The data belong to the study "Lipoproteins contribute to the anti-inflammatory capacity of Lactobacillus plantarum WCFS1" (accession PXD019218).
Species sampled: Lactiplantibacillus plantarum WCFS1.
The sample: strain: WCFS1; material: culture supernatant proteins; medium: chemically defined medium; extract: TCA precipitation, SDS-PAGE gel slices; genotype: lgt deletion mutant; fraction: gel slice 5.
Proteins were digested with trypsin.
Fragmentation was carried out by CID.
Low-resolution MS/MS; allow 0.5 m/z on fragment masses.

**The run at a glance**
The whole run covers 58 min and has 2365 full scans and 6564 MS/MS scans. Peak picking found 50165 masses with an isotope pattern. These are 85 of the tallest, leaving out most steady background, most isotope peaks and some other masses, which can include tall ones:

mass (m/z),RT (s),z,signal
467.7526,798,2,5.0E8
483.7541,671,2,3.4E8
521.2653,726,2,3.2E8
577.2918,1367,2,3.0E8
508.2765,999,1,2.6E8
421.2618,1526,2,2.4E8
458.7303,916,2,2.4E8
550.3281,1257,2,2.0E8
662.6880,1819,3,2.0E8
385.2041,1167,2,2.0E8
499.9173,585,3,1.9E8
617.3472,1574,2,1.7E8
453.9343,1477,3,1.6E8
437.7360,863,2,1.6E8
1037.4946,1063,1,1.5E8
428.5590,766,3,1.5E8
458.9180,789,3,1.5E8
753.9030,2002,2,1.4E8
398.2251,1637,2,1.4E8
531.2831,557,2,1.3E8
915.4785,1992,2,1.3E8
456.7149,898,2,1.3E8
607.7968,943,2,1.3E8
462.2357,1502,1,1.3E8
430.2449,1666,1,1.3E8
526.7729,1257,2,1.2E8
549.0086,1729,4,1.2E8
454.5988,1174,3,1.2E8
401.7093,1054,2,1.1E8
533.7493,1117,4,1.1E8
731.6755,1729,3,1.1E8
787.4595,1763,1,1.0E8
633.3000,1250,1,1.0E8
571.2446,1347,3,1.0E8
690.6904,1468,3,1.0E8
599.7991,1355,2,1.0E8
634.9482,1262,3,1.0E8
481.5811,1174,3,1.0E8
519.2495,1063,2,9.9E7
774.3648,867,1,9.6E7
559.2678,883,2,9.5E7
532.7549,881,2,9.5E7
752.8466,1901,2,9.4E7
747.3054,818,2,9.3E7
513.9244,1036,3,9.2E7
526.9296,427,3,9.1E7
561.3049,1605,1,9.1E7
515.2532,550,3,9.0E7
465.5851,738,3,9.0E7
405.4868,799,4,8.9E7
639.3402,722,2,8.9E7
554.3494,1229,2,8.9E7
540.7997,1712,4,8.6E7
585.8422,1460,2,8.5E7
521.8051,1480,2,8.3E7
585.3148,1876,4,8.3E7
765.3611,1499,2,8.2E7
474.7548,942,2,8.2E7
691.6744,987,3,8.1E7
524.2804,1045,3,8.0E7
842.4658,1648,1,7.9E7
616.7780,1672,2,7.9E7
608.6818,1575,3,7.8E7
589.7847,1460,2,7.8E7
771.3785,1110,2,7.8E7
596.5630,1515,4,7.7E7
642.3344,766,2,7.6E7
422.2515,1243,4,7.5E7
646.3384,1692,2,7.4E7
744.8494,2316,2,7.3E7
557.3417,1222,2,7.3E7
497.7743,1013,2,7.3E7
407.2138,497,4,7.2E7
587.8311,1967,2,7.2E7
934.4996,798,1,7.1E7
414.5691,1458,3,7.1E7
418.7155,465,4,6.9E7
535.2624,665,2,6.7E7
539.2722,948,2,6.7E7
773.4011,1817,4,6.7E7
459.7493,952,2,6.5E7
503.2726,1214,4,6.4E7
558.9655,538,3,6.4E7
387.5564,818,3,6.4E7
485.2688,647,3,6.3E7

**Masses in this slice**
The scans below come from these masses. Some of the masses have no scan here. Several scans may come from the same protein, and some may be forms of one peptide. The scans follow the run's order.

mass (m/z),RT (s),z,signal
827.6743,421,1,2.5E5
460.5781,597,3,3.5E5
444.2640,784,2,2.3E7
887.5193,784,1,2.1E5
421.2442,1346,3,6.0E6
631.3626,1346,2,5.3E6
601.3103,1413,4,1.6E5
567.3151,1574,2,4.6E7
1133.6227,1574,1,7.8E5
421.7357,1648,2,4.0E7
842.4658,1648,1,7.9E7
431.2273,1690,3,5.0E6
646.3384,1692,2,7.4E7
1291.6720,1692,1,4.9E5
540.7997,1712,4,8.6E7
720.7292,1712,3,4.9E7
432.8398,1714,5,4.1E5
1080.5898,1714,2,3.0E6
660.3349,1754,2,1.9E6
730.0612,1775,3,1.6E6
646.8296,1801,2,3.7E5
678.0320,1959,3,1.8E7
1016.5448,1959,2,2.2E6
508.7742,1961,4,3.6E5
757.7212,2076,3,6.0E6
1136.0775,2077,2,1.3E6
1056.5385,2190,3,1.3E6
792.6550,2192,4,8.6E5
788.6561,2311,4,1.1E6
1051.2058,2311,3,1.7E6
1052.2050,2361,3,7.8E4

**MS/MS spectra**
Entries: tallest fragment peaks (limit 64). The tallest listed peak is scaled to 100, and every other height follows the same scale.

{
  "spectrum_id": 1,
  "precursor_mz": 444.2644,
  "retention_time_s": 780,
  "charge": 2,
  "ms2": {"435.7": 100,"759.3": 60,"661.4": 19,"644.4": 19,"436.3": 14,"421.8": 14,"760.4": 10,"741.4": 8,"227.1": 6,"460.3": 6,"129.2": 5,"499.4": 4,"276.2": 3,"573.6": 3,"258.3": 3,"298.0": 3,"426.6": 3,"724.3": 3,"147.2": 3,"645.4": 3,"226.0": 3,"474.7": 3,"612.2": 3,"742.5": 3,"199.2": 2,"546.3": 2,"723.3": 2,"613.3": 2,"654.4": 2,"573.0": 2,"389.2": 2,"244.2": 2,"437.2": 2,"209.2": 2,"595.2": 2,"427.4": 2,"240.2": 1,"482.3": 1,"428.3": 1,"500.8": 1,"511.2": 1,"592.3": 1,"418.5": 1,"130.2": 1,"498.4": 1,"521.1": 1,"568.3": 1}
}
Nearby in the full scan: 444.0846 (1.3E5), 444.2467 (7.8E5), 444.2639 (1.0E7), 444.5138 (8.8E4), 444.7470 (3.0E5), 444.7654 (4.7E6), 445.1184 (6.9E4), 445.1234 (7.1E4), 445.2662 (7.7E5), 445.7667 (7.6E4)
Candidate: KDAIALEK (0.99)
Matched peaks: 147.2: y1+, 276.2: y2+, 460.3: y4+, 644.4: y6+, 759.3: y7+, 499.4: b5+, 612.2: b6+, 129.2: y1-H2O+, 258.3: y2-H2O+, 226.0: b2-H2O+, 227.1: b2-NH3+, 298.0: b3-NH3+, 723.3: b7-H2O+, 724.3: b7-NH3+, 435.7: p-H2O++, 645.4: y6+ 13C, 760.4: y7+ 13C

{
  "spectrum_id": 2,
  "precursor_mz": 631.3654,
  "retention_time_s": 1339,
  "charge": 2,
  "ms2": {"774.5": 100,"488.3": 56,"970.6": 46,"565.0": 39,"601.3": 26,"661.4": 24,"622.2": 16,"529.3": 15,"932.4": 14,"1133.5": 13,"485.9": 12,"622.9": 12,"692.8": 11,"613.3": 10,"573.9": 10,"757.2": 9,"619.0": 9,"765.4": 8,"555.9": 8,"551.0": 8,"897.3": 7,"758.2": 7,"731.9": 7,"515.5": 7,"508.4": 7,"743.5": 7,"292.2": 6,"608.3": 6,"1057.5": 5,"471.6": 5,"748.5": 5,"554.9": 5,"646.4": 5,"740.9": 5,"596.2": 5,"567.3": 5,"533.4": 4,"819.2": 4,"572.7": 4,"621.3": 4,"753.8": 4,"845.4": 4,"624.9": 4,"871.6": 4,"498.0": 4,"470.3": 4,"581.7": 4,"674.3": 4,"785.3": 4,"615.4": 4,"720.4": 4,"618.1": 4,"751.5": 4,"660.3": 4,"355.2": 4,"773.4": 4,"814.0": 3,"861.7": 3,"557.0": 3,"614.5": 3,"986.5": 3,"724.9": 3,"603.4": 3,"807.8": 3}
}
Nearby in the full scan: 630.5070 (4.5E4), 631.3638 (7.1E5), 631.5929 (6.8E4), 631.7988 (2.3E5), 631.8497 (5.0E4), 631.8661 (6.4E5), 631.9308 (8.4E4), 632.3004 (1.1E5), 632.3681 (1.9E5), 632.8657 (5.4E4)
Candidate: KYKGAILPVSAD (0.99)
Matched peaks: 488.3: y5+, 601.3: y6+, 1133.5: y11+, 567.3: y11++, 661.4: b6+, 774.5: b7+, 871.6: b8+, 529.3: b10++, 565.0: b11++, 470.3: y5-H2O+, 555.9: b11-H2O++, 485.9: y10++ or b9++, 970.6: y10+ or b9+, 622.2: p-H2O++

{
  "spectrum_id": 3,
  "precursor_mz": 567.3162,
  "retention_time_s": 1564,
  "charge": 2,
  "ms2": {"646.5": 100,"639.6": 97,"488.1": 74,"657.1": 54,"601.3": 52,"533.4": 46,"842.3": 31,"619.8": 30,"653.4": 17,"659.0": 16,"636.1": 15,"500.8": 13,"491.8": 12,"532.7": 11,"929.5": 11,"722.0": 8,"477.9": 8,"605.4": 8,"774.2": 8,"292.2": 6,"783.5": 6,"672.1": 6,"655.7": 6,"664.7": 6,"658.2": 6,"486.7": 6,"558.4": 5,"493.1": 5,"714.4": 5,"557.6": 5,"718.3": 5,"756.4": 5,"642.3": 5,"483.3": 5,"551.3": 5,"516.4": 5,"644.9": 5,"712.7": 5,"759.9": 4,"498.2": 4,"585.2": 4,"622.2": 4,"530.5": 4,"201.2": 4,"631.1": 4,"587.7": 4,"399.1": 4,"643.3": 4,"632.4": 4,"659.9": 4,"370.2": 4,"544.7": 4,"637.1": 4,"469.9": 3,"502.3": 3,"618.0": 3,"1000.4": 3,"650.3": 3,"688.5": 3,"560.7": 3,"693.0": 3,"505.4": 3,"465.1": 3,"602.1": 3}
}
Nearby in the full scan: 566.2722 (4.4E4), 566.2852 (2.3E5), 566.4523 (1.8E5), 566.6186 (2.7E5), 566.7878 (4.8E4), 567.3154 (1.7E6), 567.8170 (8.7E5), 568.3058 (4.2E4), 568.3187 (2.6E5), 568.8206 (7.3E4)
Against scan 2, this peptide measures about 128.10 Da lighter. Recurring here: that scan's y5+ and y6+. Moved by the same mass, divided by the ion's charge: scan 2's b6+ to 533.4 (b5+ here), b7+ to 646.5 (b6+ here), b11++ to 500.8 (b10++ here).
Candidate: YKGAILPVSAD (0.99)
Matched peaks: 488.1: y5+, 601.3: y6+, 714.4: y7+, 842.3: y9+, 533.4: b5+, 646.5: b6+, 929.5: b9+, 1000.4: b10+, 500.8: b10++, 491.8: b10-H2O++

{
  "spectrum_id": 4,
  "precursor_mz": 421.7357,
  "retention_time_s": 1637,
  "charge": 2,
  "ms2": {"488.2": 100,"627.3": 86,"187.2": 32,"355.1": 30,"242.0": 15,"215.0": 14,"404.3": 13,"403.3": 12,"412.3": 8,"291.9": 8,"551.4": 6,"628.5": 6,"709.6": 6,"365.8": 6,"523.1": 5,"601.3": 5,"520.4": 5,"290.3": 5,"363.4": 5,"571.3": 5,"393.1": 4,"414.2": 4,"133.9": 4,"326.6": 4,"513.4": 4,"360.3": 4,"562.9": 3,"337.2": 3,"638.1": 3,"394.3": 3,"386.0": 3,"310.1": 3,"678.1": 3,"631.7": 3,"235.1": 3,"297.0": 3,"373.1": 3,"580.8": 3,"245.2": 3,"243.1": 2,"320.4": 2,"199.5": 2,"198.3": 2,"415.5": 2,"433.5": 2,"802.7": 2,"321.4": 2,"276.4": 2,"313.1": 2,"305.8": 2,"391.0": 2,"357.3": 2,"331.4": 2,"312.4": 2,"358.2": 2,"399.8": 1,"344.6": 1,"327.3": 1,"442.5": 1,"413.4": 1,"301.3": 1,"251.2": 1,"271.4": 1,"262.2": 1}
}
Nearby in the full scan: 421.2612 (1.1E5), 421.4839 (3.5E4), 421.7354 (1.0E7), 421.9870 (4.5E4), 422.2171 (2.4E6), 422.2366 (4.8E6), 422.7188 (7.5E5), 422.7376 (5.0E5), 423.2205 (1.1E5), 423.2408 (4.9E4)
Relative to scan 3, this peptide measures about 291.16 Da lighter. Recurring here: scan 3's y5+ and y6+. Shifted by that mass: that scan's b5+ to 242.0 (b3+ here), b6+ to 355.1 (b4+ here).
Candidate: GAILPVSAD (0.99)
Matched peaks: 133.9: y1+, 488.2: y5+, 601.3: y6+, 242.0: b3+, 355.1: b4+, 551.4: b6+, 373.1: y4-H2O+, 337.2: b4-H2O+, 412.3: p-H2O++

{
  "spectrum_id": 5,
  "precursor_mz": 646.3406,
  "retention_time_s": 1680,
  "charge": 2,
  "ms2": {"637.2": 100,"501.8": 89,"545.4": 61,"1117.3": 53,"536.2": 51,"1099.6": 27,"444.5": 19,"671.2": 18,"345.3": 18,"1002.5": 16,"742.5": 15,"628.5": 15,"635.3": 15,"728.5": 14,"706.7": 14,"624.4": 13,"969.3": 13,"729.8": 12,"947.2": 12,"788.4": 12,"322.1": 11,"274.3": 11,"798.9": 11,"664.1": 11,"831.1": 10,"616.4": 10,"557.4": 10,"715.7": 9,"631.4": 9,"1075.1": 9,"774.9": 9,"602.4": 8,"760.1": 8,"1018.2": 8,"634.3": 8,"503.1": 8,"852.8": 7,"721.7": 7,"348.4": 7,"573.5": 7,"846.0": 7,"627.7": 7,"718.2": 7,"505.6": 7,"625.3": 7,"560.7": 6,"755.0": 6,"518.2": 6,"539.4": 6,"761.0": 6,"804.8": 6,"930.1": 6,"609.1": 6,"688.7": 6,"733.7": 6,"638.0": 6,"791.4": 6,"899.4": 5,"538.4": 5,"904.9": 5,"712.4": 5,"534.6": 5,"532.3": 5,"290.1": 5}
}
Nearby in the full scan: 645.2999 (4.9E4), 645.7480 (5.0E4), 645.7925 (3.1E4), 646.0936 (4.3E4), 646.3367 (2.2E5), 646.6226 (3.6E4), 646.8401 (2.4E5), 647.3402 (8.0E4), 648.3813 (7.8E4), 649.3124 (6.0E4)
Candidate: SDSPYANIVAVR (0.99)
Matched peaks: 274.3: y2+, 345.3: y3+, 557.4: y5+, 671.2: y6+, 742.5: y7+, 1002.5: y9+, 501.8: y9++, 545.4: y10++, 290.1: b3+, 1117.3: b11+, 539.4: y5-H2O+, 536.2: y10-H2O++, 532.3: b5-H2O+, 718.2: b7-NH3+, 1099.6: b11-H2O+, 637.2: p-H2O++

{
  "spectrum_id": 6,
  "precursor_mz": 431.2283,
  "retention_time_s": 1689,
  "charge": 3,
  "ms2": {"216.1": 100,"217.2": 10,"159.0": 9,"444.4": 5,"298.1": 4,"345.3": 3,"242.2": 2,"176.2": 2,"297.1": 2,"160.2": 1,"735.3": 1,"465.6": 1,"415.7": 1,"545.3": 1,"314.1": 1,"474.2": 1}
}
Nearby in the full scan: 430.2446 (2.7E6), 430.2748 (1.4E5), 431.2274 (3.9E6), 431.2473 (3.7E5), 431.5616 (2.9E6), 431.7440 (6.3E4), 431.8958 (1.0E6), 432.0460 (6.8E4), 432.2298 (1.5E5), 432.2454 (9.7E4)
Candidate: SDSPYANIVAVR (0.90)
Matched peaks: 345.3: y3+, 444.4: y4+, 735.3: b7+

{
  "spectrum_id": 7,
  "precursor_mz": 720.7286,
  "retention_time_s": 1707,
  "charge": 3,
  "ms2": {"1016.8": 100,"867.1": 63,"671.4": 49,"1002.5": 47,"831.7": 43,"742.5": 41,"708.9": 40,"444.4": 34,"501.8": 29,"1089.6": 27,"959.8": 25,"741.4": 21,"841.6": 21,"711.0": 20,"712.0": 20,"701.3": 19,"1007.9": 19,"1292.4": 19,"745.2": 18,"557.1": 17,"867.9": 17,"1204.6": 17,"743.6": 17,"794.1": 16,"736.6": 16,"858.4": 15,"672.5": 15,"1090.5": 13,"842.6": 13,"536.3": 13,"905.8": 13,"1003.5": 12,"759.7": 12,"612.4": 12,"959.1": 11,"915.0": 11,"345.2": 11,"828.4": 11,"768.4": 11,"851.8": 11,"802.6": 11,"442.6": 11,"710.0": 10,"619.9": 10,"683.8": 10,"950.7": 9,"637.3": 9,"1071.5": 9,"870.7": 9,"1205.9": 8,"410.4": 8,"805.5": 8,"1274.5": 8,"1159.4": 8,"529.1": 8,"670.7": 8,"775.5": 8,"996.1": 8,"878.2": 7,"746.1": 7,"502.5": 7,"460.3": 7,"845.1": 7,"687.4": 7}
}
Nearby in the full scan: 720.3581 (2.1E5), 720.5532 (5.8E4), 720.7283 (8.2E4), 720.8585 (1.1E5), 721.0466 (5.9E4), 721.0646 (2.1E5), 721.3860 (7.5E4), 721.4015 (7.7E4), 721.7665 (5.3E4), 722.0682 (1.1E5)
Compared with scan 5, this peptide measures about 868.50 Da heavier. Shared peaks include that scan's y3+, y6+, y7+, y9+ and y9++.
Candidate: KDAIALEKSDSPYANIVAVR (0.99)
Matched peaks: 345.2: y3+, 444.4: y4+, 671.4: y6+, 742.5: y7+, 1002.5: y9+, 501.8: y9++, 1089.6: y10+, 1204.6: y11+, 831.7: y15++, 867.1: y16++, 959.1: y18++, 1016.8: y19++, 612.4: b6+, 741.4: b7+, 1071.5: b10+, 802.6: b15++, 536.3: b10++ or y10-H2O++, 672.5: y6+ 13C, 743.6: y7+ 13C, 1003.5: y9+ 13C, 1090.5: y10+ 13C

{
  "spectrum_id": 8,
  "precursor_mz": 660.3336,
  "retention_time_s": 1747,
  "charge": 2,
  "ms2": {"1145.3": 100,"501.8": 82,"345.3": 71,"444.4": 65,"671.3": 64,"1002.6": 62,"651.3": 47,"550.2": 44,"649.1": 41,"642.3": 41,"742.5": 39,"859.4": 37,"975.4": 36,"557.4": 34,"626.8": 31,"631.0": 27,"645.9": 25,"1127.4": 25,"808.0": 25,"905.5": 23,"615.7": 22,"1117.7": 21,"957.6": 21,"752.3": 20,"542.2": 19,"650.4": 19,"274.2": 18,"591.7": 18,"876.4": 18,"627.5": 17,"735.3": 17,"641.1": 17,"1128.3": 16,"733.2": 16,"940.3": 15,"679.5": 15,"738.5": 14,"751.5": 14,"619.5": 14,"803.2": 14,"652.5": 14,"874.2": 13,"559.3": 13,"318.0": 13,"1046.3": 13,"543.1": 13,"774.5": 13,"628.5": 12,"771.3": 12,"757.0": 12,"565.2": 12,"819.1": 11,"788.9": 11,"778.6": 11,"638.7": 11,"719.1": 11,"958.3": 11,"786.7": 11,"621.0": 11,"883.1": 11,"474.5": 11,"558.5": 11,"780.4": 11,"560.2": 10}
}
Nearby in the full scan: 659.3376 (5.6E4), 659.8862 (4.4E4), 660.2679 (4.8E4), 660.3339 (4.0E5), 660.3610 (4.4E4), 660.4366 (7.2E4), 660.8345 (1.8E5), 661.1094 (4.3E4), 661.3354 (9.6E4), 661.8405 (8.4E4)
Against scan 5, this peptide measures about 27.99 Da heavier. The peaks in common include that scan's y2+, y3+, y5+, y6+, y7+, y9+ and y9++. Moved by the same mass, divided by the ion's charge: that scan's b3+ to 318.0, y10++ to 559.3.
Candidate: SDS[Formyl]PYANIVAVR (0.85); alternatively anything else (0.15)
Matched peaks: 274.2: y2+, 345.3: y3+, 444.4: y4+, 557.4: y5+, 671.3: y6+, 742.5: y7+, 905.5: y8+, 1002.6: y9+, 501.8: y9++, 1117.7: y10+, 559.3: y10++, 318.0: b3+, 649.1: b6+, 876.4: b8+, 975.4: b9+, 1046.3: b10+, 957.6: b9-H2O+, 550.2: a5+ or y10-H2O++, 651.3: p-H2O++, 558.5: y5+ 13C

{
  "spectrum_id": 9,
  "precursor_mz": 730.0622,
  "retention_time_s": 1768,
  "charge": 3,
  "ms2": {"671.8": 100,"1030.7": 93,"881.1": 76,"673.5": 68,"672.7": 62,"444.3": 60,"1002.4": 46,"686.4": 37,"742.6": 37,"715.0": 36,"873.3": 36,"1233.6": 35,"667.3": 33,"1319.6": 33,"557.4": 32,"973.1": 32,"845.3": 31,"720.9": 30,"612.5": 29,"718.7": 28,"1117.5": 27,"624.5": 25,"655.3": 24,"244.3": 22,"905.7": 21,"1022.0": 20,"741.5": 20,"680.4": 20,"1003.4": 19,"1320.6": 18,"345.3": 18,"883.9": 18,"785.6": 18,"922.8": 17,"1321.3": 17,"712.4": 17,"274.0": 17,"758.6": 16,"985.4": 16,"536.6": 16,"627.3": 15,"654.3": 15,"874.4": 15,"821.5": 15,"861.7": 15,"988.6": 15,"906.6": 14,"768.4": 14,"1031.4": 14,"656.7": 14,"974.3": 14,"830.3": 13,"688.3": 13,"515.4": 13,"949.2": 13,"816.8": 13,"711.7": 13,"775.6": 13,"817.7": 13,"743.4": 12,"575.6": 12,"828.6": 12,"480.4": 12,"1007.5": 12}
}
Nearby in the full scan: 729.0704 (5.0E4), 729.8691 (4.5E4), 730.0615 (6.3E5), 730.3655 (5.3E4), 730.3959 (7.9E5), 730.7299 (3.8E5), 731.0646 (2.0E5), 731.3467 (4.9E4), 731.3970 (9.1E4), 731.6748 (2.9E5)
Against scan 7, the neutral mass is about 28.00 Da heavier. Recurring here: that scan's b6+, b7+, y3+, y4+, y6+, y7+ and y9+. Moved by the same mass, divided by the ion's charge: scan 7's b15++ to 816.8, y15++ to 845.3, y16++ to 881.1, y18++ to 973.1, y19++ to 1030.7.
Candidate: KDAIALEKSDS[Formyl]PYANIVAVR (0.65); alternatively KDAIALEKS[Formyl]DSPYANIVAVR (0.25)
Localization is not certain.
Matched peaks for the leading candidate: 274.0: y2+, 345.3: y3+, 444.3: y4+, 557.4: y5+, 671.8: y6+, 742.6: y7+, 905.7: y8+, 1002.4: y9+, 1319.6: y12+, 845.3: y15++, 881.1: y16++, 973.1: y18++, 1030.7: y19++, 244.3: b2+, 612.5: b6+, 741.5: b7+, 536.6: b10++, 816.8: b15++, 873.3: b16++, 922.8: b17++, 1007.5: b19++, 715.0: b13-H2O++, 949.2: b18-H2O++, 743.4: y7+ 13C, 906.6: y8+ 13C, 1003.4: y9+ 13C, 1320.6: y12+ 13C

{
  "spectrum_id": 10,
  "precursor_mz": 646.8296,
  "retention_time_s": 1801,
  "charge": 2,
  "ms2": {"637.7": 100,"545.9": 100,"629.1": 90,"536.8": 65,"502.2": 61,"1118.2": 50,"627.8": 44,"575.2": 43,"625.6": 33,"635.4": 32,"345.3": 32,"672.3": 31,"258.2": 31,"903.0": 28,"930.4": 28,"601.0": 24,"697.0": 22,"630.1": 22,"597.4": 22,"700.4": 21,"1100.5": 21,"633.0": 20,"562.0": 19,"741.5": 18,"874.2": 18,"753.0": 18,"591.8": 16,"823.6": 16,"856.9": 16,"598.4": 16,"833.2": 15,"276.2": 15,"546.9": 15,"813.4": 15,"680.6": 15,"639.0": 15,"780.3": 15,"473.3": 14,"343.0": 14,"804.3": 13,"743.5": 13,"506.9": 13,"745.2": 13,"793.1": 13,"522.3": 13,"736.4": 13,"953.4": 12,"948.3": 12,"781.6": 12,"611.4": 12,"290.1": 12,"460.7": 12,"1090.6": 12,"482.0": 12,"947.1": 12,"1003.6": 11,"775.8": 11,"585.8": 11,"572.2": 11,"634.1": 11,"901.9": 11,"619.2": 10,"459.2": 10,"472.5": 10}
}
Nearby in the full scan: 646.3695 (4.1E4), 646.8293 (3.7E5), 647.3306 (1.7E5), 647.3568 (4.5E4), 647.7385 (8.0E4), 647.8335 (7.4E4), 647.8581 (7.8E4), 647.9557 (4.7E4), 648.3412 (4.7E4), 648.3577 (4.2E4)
Compared with scan 5, the neutral mass is about 0.98 Da heavier. Recurring here: that scan's b3+, y3+, y9++ and y10++.
Candidate: SDSPYAN[Deamidated]IVAVR (0.99)
Matched peaks: 345.3: y3+, 672.3: y6+, 743.5: y7+, 1003.6: y9+, 502.2: y9++, 1090.6: y10+, 545.9: y10++, 290.1: b3+, 736.4: b7+, 948.3: b9+, 930.4: b9-H2O+, 1100.5: b11-H2O+, 637.7: p-H2O++

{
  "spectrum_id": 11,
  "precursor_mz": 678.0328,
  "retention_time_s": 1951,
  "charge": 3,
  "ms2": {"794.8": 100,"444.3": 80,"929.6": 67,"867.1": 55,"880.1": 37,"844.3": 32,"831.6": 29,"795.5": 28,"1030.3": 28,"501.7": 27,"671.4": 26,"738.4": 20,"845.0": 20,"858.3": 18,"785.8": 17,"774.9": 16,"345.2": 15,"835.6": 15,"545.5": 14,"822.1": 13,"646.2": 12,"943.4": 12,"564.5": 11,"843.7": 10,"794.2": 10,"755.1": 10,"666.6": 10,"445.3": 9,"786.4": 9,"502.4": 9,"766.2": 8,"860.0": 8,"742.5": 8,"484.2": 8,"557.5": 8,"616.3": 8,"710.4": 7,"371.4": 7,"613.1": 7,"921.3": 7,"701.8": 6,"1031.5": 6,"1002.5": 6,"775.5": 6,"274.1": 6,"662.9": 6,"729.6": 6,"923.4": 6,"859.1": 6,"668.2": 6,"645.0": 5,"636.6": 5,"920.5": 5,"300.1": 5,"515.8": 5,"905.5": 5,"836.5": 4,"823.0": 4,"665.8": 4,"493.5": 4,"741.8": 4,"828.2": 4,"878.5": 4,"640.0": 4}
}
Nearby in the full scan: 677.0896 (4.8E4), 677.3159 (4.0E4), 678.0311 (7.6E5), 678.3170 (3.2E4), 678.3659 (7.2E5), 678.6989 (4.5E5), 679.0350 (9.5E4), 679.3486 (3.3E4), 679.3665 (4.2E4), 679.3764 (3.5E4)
Against scan 7, the neutral mass is about 128.09 Da lighter. Recurring here: scan 7's y3+, y4+, y6+, y7+, y9+, y9++, y15++ and y16++. Moved by the same mass, divided by the ion's charge: scan 7's b6+ to 484.2 (b5+ here), b10+ to 943.4 (b9+ here), b15++ to 738.4 (b14++ here).
Candidate: DAIALEKSDSPYANIVAVR (0.99)
Matched peaks: 274.1: y2+, 345.2: y3+, 444.3: y4+, 557.5: y5+, 671.4: y6+, 742.5: y7+, 905.5: y8+, 1002.5: y9+, 501.7: y9++, 545.5: y10++, 710.4: y13++, 774.9: y14++, 831.6: y15++, 867.1: y16++, 923.4: y17++, 300.1: b3+, 484.2: b5+, 943.4: b9+, 515.8: b10++, 564.5: b11++, 738.4: b14++, 794.8: b15++, 844.3: b16++, 880.1: b17++, 929.6: b18++, 835.6: b16-H2O++, 920.5: b18-H2O++, 646.2: y12++ or b12++, 445.3: y4+ 13C

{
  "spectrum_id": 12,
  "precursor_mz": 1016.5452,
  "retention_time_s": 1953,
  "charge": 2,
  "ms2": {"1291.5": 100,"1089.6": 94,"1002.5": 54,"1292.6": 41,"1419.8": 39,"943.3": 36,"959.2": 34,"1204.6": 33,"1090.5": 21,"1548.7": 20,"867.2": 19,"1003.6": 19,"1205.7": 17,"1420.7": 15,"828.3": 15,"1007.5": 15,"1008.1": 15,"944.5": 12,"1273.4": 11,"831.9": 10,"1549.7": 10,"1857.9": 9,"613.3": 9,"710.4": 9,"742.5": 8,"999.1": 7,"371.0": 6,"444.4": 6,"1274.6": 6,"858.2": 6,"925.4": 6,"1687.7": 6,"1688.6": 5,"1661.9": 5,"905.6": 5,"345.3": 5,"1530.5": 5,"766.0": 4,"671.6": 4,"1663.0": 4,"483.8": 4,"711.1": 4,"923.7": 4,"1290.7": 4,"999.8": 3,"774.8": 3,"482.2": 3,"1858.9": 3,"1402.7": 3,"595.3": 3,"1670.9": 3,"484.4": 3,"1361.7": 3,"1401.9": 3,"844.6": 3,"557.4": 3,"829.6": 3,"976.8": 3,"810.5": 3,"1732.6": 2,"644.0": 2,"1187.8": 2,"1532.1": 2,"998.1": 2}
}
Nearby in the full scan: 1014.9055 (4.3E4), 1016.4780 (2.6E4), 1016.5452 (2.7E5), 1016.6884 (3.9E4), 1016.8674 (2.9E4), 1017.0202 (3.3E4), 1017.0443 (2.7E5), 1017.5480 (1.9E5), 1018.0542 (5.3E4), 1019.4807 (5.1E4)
The same neutral mass as scan 11, in a different charge state and at about the same time. Recurring here: that scan's y5+, y7+, y8+, y9+, y13++, y14++, y15++ and y16++.
Candidate: DAIALEKSDSPYANIVAVR (0.99)
Matched peaks: 345.3: y3+, 444.4: y4+, 557.4: y5+, 742.5: y7+, 905.6: y8+, 1002.5: y9+, 1089.6: y10+, 1204.6: y11+, 1291.5: y12+, 1419.8: y13+, 710.4: y13++, 1548.7: y14+, 774.8: y14++, 1661.9: y15+, 831.9: y15++, 867.2: y16++, 959.2: y18++, 371.0: b4+, 484.4: b5+, 613.3: b6+, 828.3: b8+, 943.3: b9+, 1290.7: b12+, 1361.7: b13+, 1687.7: b16+, 1857.9: b18+, 1274.6: y12-NH3+, 1402.7: y13-NH3+, 595.3: b6-H2O+, 925.4: b9-H2O+, 1273.4: b12-NH3+, 1007.5: p-H2O++, 944.5: b9+ 13C, 1003.6: y9+ 13C, 1090.5: y10+ 13C, 1205.7: y11+ 13C, 1292.6: y12+ 13C, 1420.7: y13+ 13C, 1549.7: y14+ 13C, 1663.0: y15+ 13C, 1688.6: b16+ 13C, 1858.9: b18+ 13C

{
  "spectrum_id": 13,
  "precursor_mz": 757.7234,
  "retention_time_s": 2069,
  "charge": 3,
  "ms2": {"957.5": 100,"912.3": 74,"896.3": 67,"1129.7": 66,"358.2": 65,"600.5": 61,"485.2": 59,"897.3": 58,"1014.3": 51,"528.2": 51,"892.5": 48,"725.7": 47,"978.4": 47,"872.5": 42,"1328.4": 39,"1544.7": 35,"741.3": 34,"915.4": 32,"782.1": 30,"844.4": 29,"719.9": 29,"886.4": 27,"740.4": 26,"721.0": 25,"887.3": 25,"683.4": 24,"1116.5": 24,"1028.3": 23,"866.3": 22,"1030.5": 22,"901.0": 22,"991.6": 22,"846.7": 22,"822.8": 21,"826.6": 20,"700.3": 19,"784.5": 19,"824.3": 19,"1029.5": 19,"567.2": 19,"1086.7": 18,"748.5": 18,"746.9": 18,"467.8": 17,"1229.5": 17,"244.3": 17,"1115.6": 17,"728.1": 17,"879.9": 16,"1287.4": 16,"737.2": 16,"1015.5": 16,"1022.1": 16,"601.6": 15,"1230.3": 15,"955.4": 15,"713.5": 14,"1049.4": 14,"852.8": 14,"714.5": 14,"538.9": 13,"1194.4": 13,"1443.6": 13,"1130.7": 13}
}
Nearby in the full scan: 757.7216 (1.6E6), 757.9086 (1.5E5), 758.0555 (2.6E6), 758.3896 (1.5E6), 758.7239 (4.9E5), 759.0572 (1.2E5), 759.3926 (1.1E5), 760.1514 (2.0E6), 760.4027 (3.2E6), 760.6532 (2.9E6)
Candidate: NNEGDAVVINANYAVQAGLNPK (0.99)
Matched peaks: 244.3: y2+, 358.2: y3+, 528.2: y5+, 826.6: y8+, 737.2: y14++, 1022.1: y20++, 700.3: b7+, 912.3: b9+, 1544.7: b15+, 872.5: b17++, 901.0: b18++, 1014.3: b20++, 957.5: y19++ or b19++

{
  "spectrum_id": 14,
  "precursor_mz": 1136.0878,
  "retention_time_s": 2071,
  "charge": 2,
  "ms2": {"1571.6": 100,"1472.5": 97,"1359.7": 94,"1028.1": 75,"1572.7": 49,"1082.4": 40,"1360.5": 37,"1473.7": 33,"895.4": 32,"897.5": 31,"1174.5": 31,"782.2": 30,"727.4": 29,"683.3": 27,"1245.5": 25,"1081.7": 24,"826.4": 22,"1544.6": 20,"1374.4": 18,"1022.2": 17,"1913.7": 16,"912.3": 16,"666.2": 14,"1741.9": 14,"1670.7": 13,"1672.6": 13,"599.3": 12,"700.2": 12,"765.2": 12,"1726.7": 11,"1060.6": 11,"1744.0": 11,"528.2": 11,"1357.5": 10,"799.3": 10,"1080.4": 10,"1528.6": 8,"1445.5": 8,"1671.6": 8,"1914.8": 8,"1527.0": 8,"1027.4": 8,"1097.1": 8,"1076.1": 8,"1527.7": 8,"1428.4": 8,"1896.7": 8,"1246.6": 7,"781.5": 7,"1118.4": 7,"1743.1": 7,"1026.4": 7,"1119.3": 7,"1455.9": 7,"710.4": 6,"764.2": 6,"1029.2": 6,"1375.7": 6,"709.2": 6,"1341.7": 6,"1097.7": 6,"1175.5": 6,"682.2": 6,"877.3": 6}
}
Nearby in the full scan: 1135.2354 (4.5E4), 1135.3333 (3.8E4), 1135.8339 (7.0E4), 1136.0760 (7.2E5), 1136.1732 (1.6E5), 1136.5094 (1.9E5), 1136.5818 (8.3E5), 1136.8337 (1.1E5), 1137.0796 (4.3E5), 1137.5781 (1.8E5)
Same neutral mass as scan 13, in a different charge state and at about the same time. The peaks in common include scan 13's b7+, b9+, b15+, y5+, y8+ and y20++.
Candidate: NNEGDAVVINANYAVQAGLNPK (0.90)
Matched peaks: 528.2: y5+, 599.3: y6+, 727.4: y7+, 826.4: y8+, 897.5: y9+, 1060.6: y10+, 1174.5: y11+, 1245.5: y12+, 1359.7: y13+, 1472.5: y14+, 1571.6: y15+, 1670.7: y16+, 1741.9: y17+, 1022.2: y20++, 700.2: b7+, 799.3: b8+, 912.3: b9+, 1026.4: b10+, 1374.4: b13+, 1445.5: b14+, 1544.6: b15+, 1672.6: b16+, 1744.0: b17+, 709.2: y7-H2O+, 710.4: y7-NH3+, 1341.7: y13-H2O+, 682.2: b7-H2O+, 683.3: b7-NH3+, 782.2: b8-NH3+, 895.4: b9-NH3+, 1080.4: b11-NH3+, 1357.5: b13-NH3+, 1428.4: b14-NH3+, 1527.7: b15-NH3+, 1726.7: b17-NH3+, 1913.7: b19+ or y19+, 1175.5: y11+ 13C, 1246.6: y12+ 13C, 1360.5: y13+ 13C, 1473.7: y14+ 13C, 1528.6: b15-NH3+ 13C, 1572.7: y15+ 13C, 1671.6: y16+ 13C

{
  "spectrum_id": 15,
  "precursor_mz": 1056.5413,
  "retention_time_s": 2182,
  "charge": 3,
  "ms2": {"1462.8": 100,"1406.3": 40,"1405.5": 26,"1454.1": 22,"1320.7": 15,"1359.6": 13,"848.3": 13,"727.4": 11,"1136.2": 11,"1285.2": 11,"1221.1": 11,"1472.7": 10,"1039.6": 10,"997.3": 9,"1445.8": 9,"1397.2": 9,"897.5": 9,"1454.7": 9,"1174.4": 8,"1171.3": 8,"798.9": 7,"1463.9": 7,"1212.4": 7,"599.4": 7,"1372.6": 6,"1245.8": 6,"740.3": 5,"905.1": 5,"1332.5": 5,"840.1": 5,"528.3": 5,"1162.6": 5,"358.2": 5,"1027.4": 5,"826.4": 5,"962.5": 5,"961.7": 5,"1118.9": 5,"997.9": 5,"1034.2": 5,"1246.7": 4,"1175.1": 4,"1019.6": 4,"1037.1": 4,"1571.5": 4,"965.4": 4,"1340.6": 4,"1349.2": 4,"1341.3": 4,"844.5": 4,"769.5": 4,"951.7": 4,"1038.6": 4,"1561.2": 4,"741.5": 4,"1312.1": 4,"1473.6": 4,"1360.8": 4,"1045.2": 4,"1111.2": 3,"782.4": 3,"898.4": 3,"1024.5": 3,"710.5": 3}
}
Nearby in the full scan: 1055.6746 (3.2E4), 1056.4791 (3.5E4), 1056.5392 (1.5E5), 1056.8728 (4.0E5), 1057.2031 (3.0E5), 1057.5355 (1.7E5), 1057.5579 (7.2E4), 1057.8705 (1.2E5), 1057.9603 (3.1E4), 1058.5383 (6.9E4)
Against scan 14, this peptide measures about 896.44 Da heavier. Recurring here: that scan's y5+, y6+, y7+, y8+, y11+, y12+, y13+ and y14+.
Candidate: LM[Oxidation]PTFYKNNEGDAVVINANYAVQAGLNPK (0.99)
Matched peaks: 528.3: y5+, 599.4: y6+, 727.4: y7+, 826.4: y8+, 1174.4: y11+, 1245.8: y12+, 1359.6: y13+, 1472.7: y14+, 798.9: b14++, 848.3: b15++, 905.1: b16++, 997.3: b18++, 1221.1: b22++, 1285.2: b23++, 1320.7: b24++, 1349.2: b25++, 1462.8: b27++, 897.5: y9+ or b7+, 1136.2: b20++ or y22++, 1405.5: y26++ or b26++, 1246.7: y12+ 13C, 1360.8: y13+ 13C, 1473.6: y14+ 13C

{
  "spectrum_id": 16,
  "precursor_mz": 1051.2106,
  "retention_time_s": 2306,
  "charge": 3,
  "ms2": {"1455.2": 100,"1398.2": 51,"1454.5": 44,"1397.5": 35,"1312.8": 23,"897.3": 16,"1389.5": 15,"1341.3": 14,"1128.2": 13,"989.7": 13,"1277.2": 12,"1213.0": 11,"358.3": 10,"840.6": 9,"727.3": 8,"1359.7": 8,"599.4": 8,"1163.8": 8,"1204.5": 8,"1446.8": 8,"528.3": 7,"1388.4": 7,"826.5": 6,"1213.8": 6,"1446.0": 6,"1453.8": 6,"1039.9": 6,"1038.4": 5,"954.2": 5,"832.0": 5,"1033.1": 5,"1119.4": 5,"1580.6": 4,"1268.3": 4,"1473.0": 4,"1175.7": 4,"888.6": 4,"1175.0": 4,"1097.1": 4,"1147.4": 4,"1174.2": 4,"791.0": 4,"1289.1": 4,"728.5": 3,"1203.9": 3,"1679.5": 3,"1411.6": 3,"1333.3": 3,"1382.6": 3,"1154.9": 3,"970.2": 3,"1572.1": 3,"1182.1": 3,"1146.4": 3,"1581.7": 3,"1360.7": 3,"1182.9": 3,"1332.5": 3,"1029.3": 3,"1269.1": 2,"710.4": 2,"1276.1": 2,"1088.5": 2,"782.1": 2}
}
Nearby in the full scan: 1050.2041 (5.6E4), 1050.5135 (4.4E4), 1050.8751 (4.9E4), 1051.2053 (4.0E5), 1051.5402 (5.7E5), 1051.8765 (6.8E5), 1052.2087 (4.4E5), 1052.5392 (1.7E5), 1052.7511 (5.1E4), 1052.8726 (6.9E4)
Against scan 15, this peptide measures about 15.99 Da lighter. Shared peaks include scan 15's y5+, y6+, y7+, y8+ and y13+. Shifted by that mass, divided by the ion's charge: scan 15's b14++ to 791.0, b15++ to 840.6, b18++ to 989.7, b22++ to 1213.0, b23++ to 1277.2.
Candidate: LMPTFYKNNEGDAVVINANYAVQAGLNPK (0.90)
Matched peaks: 358.3: y3+, 528.3: y5+, 599.4: y6+, 727.3: y7+, 826.5: y8+, 1359.7: y13+, 1454.5: y27++, 1580.6: b14+, 791.0: b14++, 840.6: b15++, 954.2: b17++, 989.7: b18++, 1128.2: b20++, 1163.8: b21++, 1213.0: b22++, 1277.2: b23++, 1312.8: b24++, 1341.3: b25++, 1398.2: b26++, 710.4: y7-NH3+, 1268.3: b23-H2O++, 1389.5: b26-NH3++, 1382.6: a12+, 897.3: b16++ or y9+, 1360.7: y13+ 13C, 1581.7: b14+ 13C

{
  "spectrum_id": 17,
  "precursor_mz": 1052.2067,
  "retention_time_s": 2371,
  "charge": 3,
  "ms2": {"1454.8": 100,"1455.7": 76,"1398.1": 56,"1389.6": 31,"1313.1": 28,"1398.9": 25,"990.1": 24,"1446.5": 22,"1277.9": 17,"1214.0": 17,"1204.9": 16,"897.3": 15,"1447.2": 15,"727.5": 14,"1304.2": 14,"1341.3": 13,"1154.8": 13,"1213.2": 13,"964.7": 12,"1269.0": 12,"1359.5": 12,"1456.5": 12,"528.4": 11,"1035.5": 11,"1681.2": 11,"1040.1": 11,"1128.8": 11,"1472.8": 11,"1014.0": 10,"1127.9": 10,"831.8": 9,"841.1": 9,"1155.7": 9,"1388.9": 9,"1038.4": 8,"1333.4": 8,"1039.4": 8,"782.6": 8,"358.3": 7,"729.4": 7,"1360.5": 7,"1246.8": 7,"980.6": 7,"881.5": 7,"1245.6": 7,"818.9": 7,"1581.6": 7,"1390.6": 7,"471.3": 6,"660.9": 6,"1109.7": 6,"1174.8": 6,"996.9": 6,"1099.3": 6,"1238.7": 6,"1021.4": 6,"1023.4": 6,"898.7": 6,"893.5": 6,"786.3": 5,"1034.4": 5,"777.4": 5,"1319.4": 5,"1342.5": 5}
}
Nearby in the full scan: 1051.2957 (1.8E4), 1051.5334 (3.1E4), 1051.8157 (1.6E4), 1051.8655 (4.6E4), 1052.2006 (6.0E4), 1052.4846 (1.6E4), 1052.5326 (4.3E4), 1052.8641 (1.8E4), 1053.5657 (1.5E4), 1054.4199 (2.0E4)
Candidate: LMPTFYKN[Deamidated]NEGDAVVINANYAVQAGLNPK with an M+2 precursor (0.45); alternatively LMPTFYKNN[Deamidated]EGDAVVINANYAVQAGLNPK with an M+2 precursor (0.40); alternatively anything else (0.15)
Matched peaks for the leading candidate: 358.3: y3+, 471.3: y4+, 528.4: y5+, 727.5: y7+, 1174.8: y11+, 1245.6: y12+, 1359.5: y13+, 1472.8: y14+, 1454.8: y27++, 881.5: b7+, 841.1: b15++, 990.1: b18++, 1128.8: b20++, 1214.0: b22++, 1277.9: b23++, 1313.1: b24++, 1398.1: b26++, 1127.9: y22-H2O++, 782.6: b14-H2O++, 1204.9: b22-H2O++, 1304.2: b24-H2O++, 1038.4: b19-H2O++ or b19-NH3++, 1389.6: b26-H2O++ or b26-NH3++, 1446.5: b27-H2O++ or y27-NH3++, 1360.5: y13+ 13C

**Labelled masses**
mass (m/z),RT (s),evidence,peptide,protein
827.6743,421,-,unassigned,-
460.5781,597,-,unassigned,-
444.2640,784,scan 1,KDAIALEK,Lipoprotein (F9UQQ2)
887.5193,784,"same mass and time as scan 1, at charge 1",KDAIALEK,Lipoprotein (F9UQQ2)
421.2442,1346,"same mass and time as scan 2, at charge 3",KYKGAILPVSAD,Lipoprotein (F9UQQ2)
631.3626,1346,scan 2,KYKGAILPVSAD,Lipoprotein (F9UQQ2)
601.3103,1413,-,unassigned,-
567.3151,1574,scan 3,YKGAILPVSAD,Lipoprotein (F9UQQ2)
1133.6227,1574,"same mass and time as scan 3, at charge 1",YKGAILPVSAD,Lipoprotein (F9UQQ2)
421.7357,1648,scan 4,GAILPVSAD,Lipoprotein (F9UQQ2)
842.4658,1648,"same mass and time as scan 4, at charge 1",GAILPVSAD,Lipoprotein (F9UQQ2)
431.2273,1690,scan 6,SDSPYANIVAVR,Lipoprotein (F9UQQ2)
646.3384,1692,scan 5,SDSPYANIVAVR,Lipoprotein (F9UQQ2)
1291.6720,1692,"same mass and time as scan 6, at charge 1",SDSPYANIVAVR,Lipoprotein (F9UQQ2)
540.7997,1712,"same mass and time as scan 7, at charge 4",KDAIALEKSDSPYANIVAVR,Lipoprotein (F9UQQ2)
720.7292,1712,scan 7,KDAIALEKSDSPYANIVAVR,Lipoprotein (F9UQQ2)
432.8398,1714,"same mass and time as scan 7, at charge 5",KDAIALEKSDSPYANIVAVR,Lipoprotein (F9UQQ2)
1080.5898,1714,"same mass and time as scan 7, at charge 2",KDAIALEKSDSPYANIVAVR,Lipoprotein (F9UQQ2)
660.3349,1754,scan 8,SDS[Formyl]PYANIVAVR,Lipoprotein (F9UQQ2)
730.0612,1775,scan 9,KDAIALEKSDS[Formyl]PYANIVAVR (site uncertain),Lipoprotein (F9UQQ2)
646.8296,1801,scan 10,SDSPYAN[Deamidated]IVAVR,Lipoprotein (F9UQQ2)
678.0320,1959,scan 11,DAIALEKSDSPYANIVAVR,Lipoprotein (F9UQQ2)
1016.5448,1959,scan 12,DAIALEKSDSPYANIVAVR,Lipoprotein (F9UQQ2)
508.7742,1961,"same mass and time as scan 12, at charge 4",DAIALEKSDSPYANIVAVR,Lipoprotein (F9UQQ2)
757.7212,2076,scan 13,NNEGDAVVINANYAVQAGLNPK,Lipoprotein (F9UQQ2)
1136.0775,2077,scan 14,NNEGDAVVINANYAVQAGLNPK,Lipoprotein (F9UQQ2)
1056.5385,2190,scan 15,LM[Oxidation]PTFYKNNEGDAVVINANYAVQAGLNPK,Lipoprotein (F9UQQ2)
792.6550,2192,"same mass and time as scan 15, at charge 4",LM[Oxidation]PTFYKNNEGDAVVINANYAVQAGLNPK,Lipoprotein (F9UQQ2)
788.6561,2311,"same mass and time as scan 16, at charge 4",LMPTFYKNNEGDAVVINANYAVQAGLNPK,Lipoprotein (F9UQQ2)
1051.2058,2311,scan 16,LMPTFYKNNEGDAVVINANYAVQAGLNPK,Lipoprotein (F9UQQ2)
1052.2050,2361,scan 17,LMPTFYKN[Deamidated]NEGDAVVINANYAVQAGLNPK with an M+2 precursor (uncertain),Lipoprotein (F9UQQ2)

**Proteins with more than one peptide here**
- Scans 1, 2, 3, 4, 5, 6, 7, 8, 9, 10, 11, 12, 13, 14, 15, 16 and 17: 9 peptides of Lipoprotein (lp_2350, F9UQQ2). These scans cover residues 187-235 and 263-274 of its 274 residues.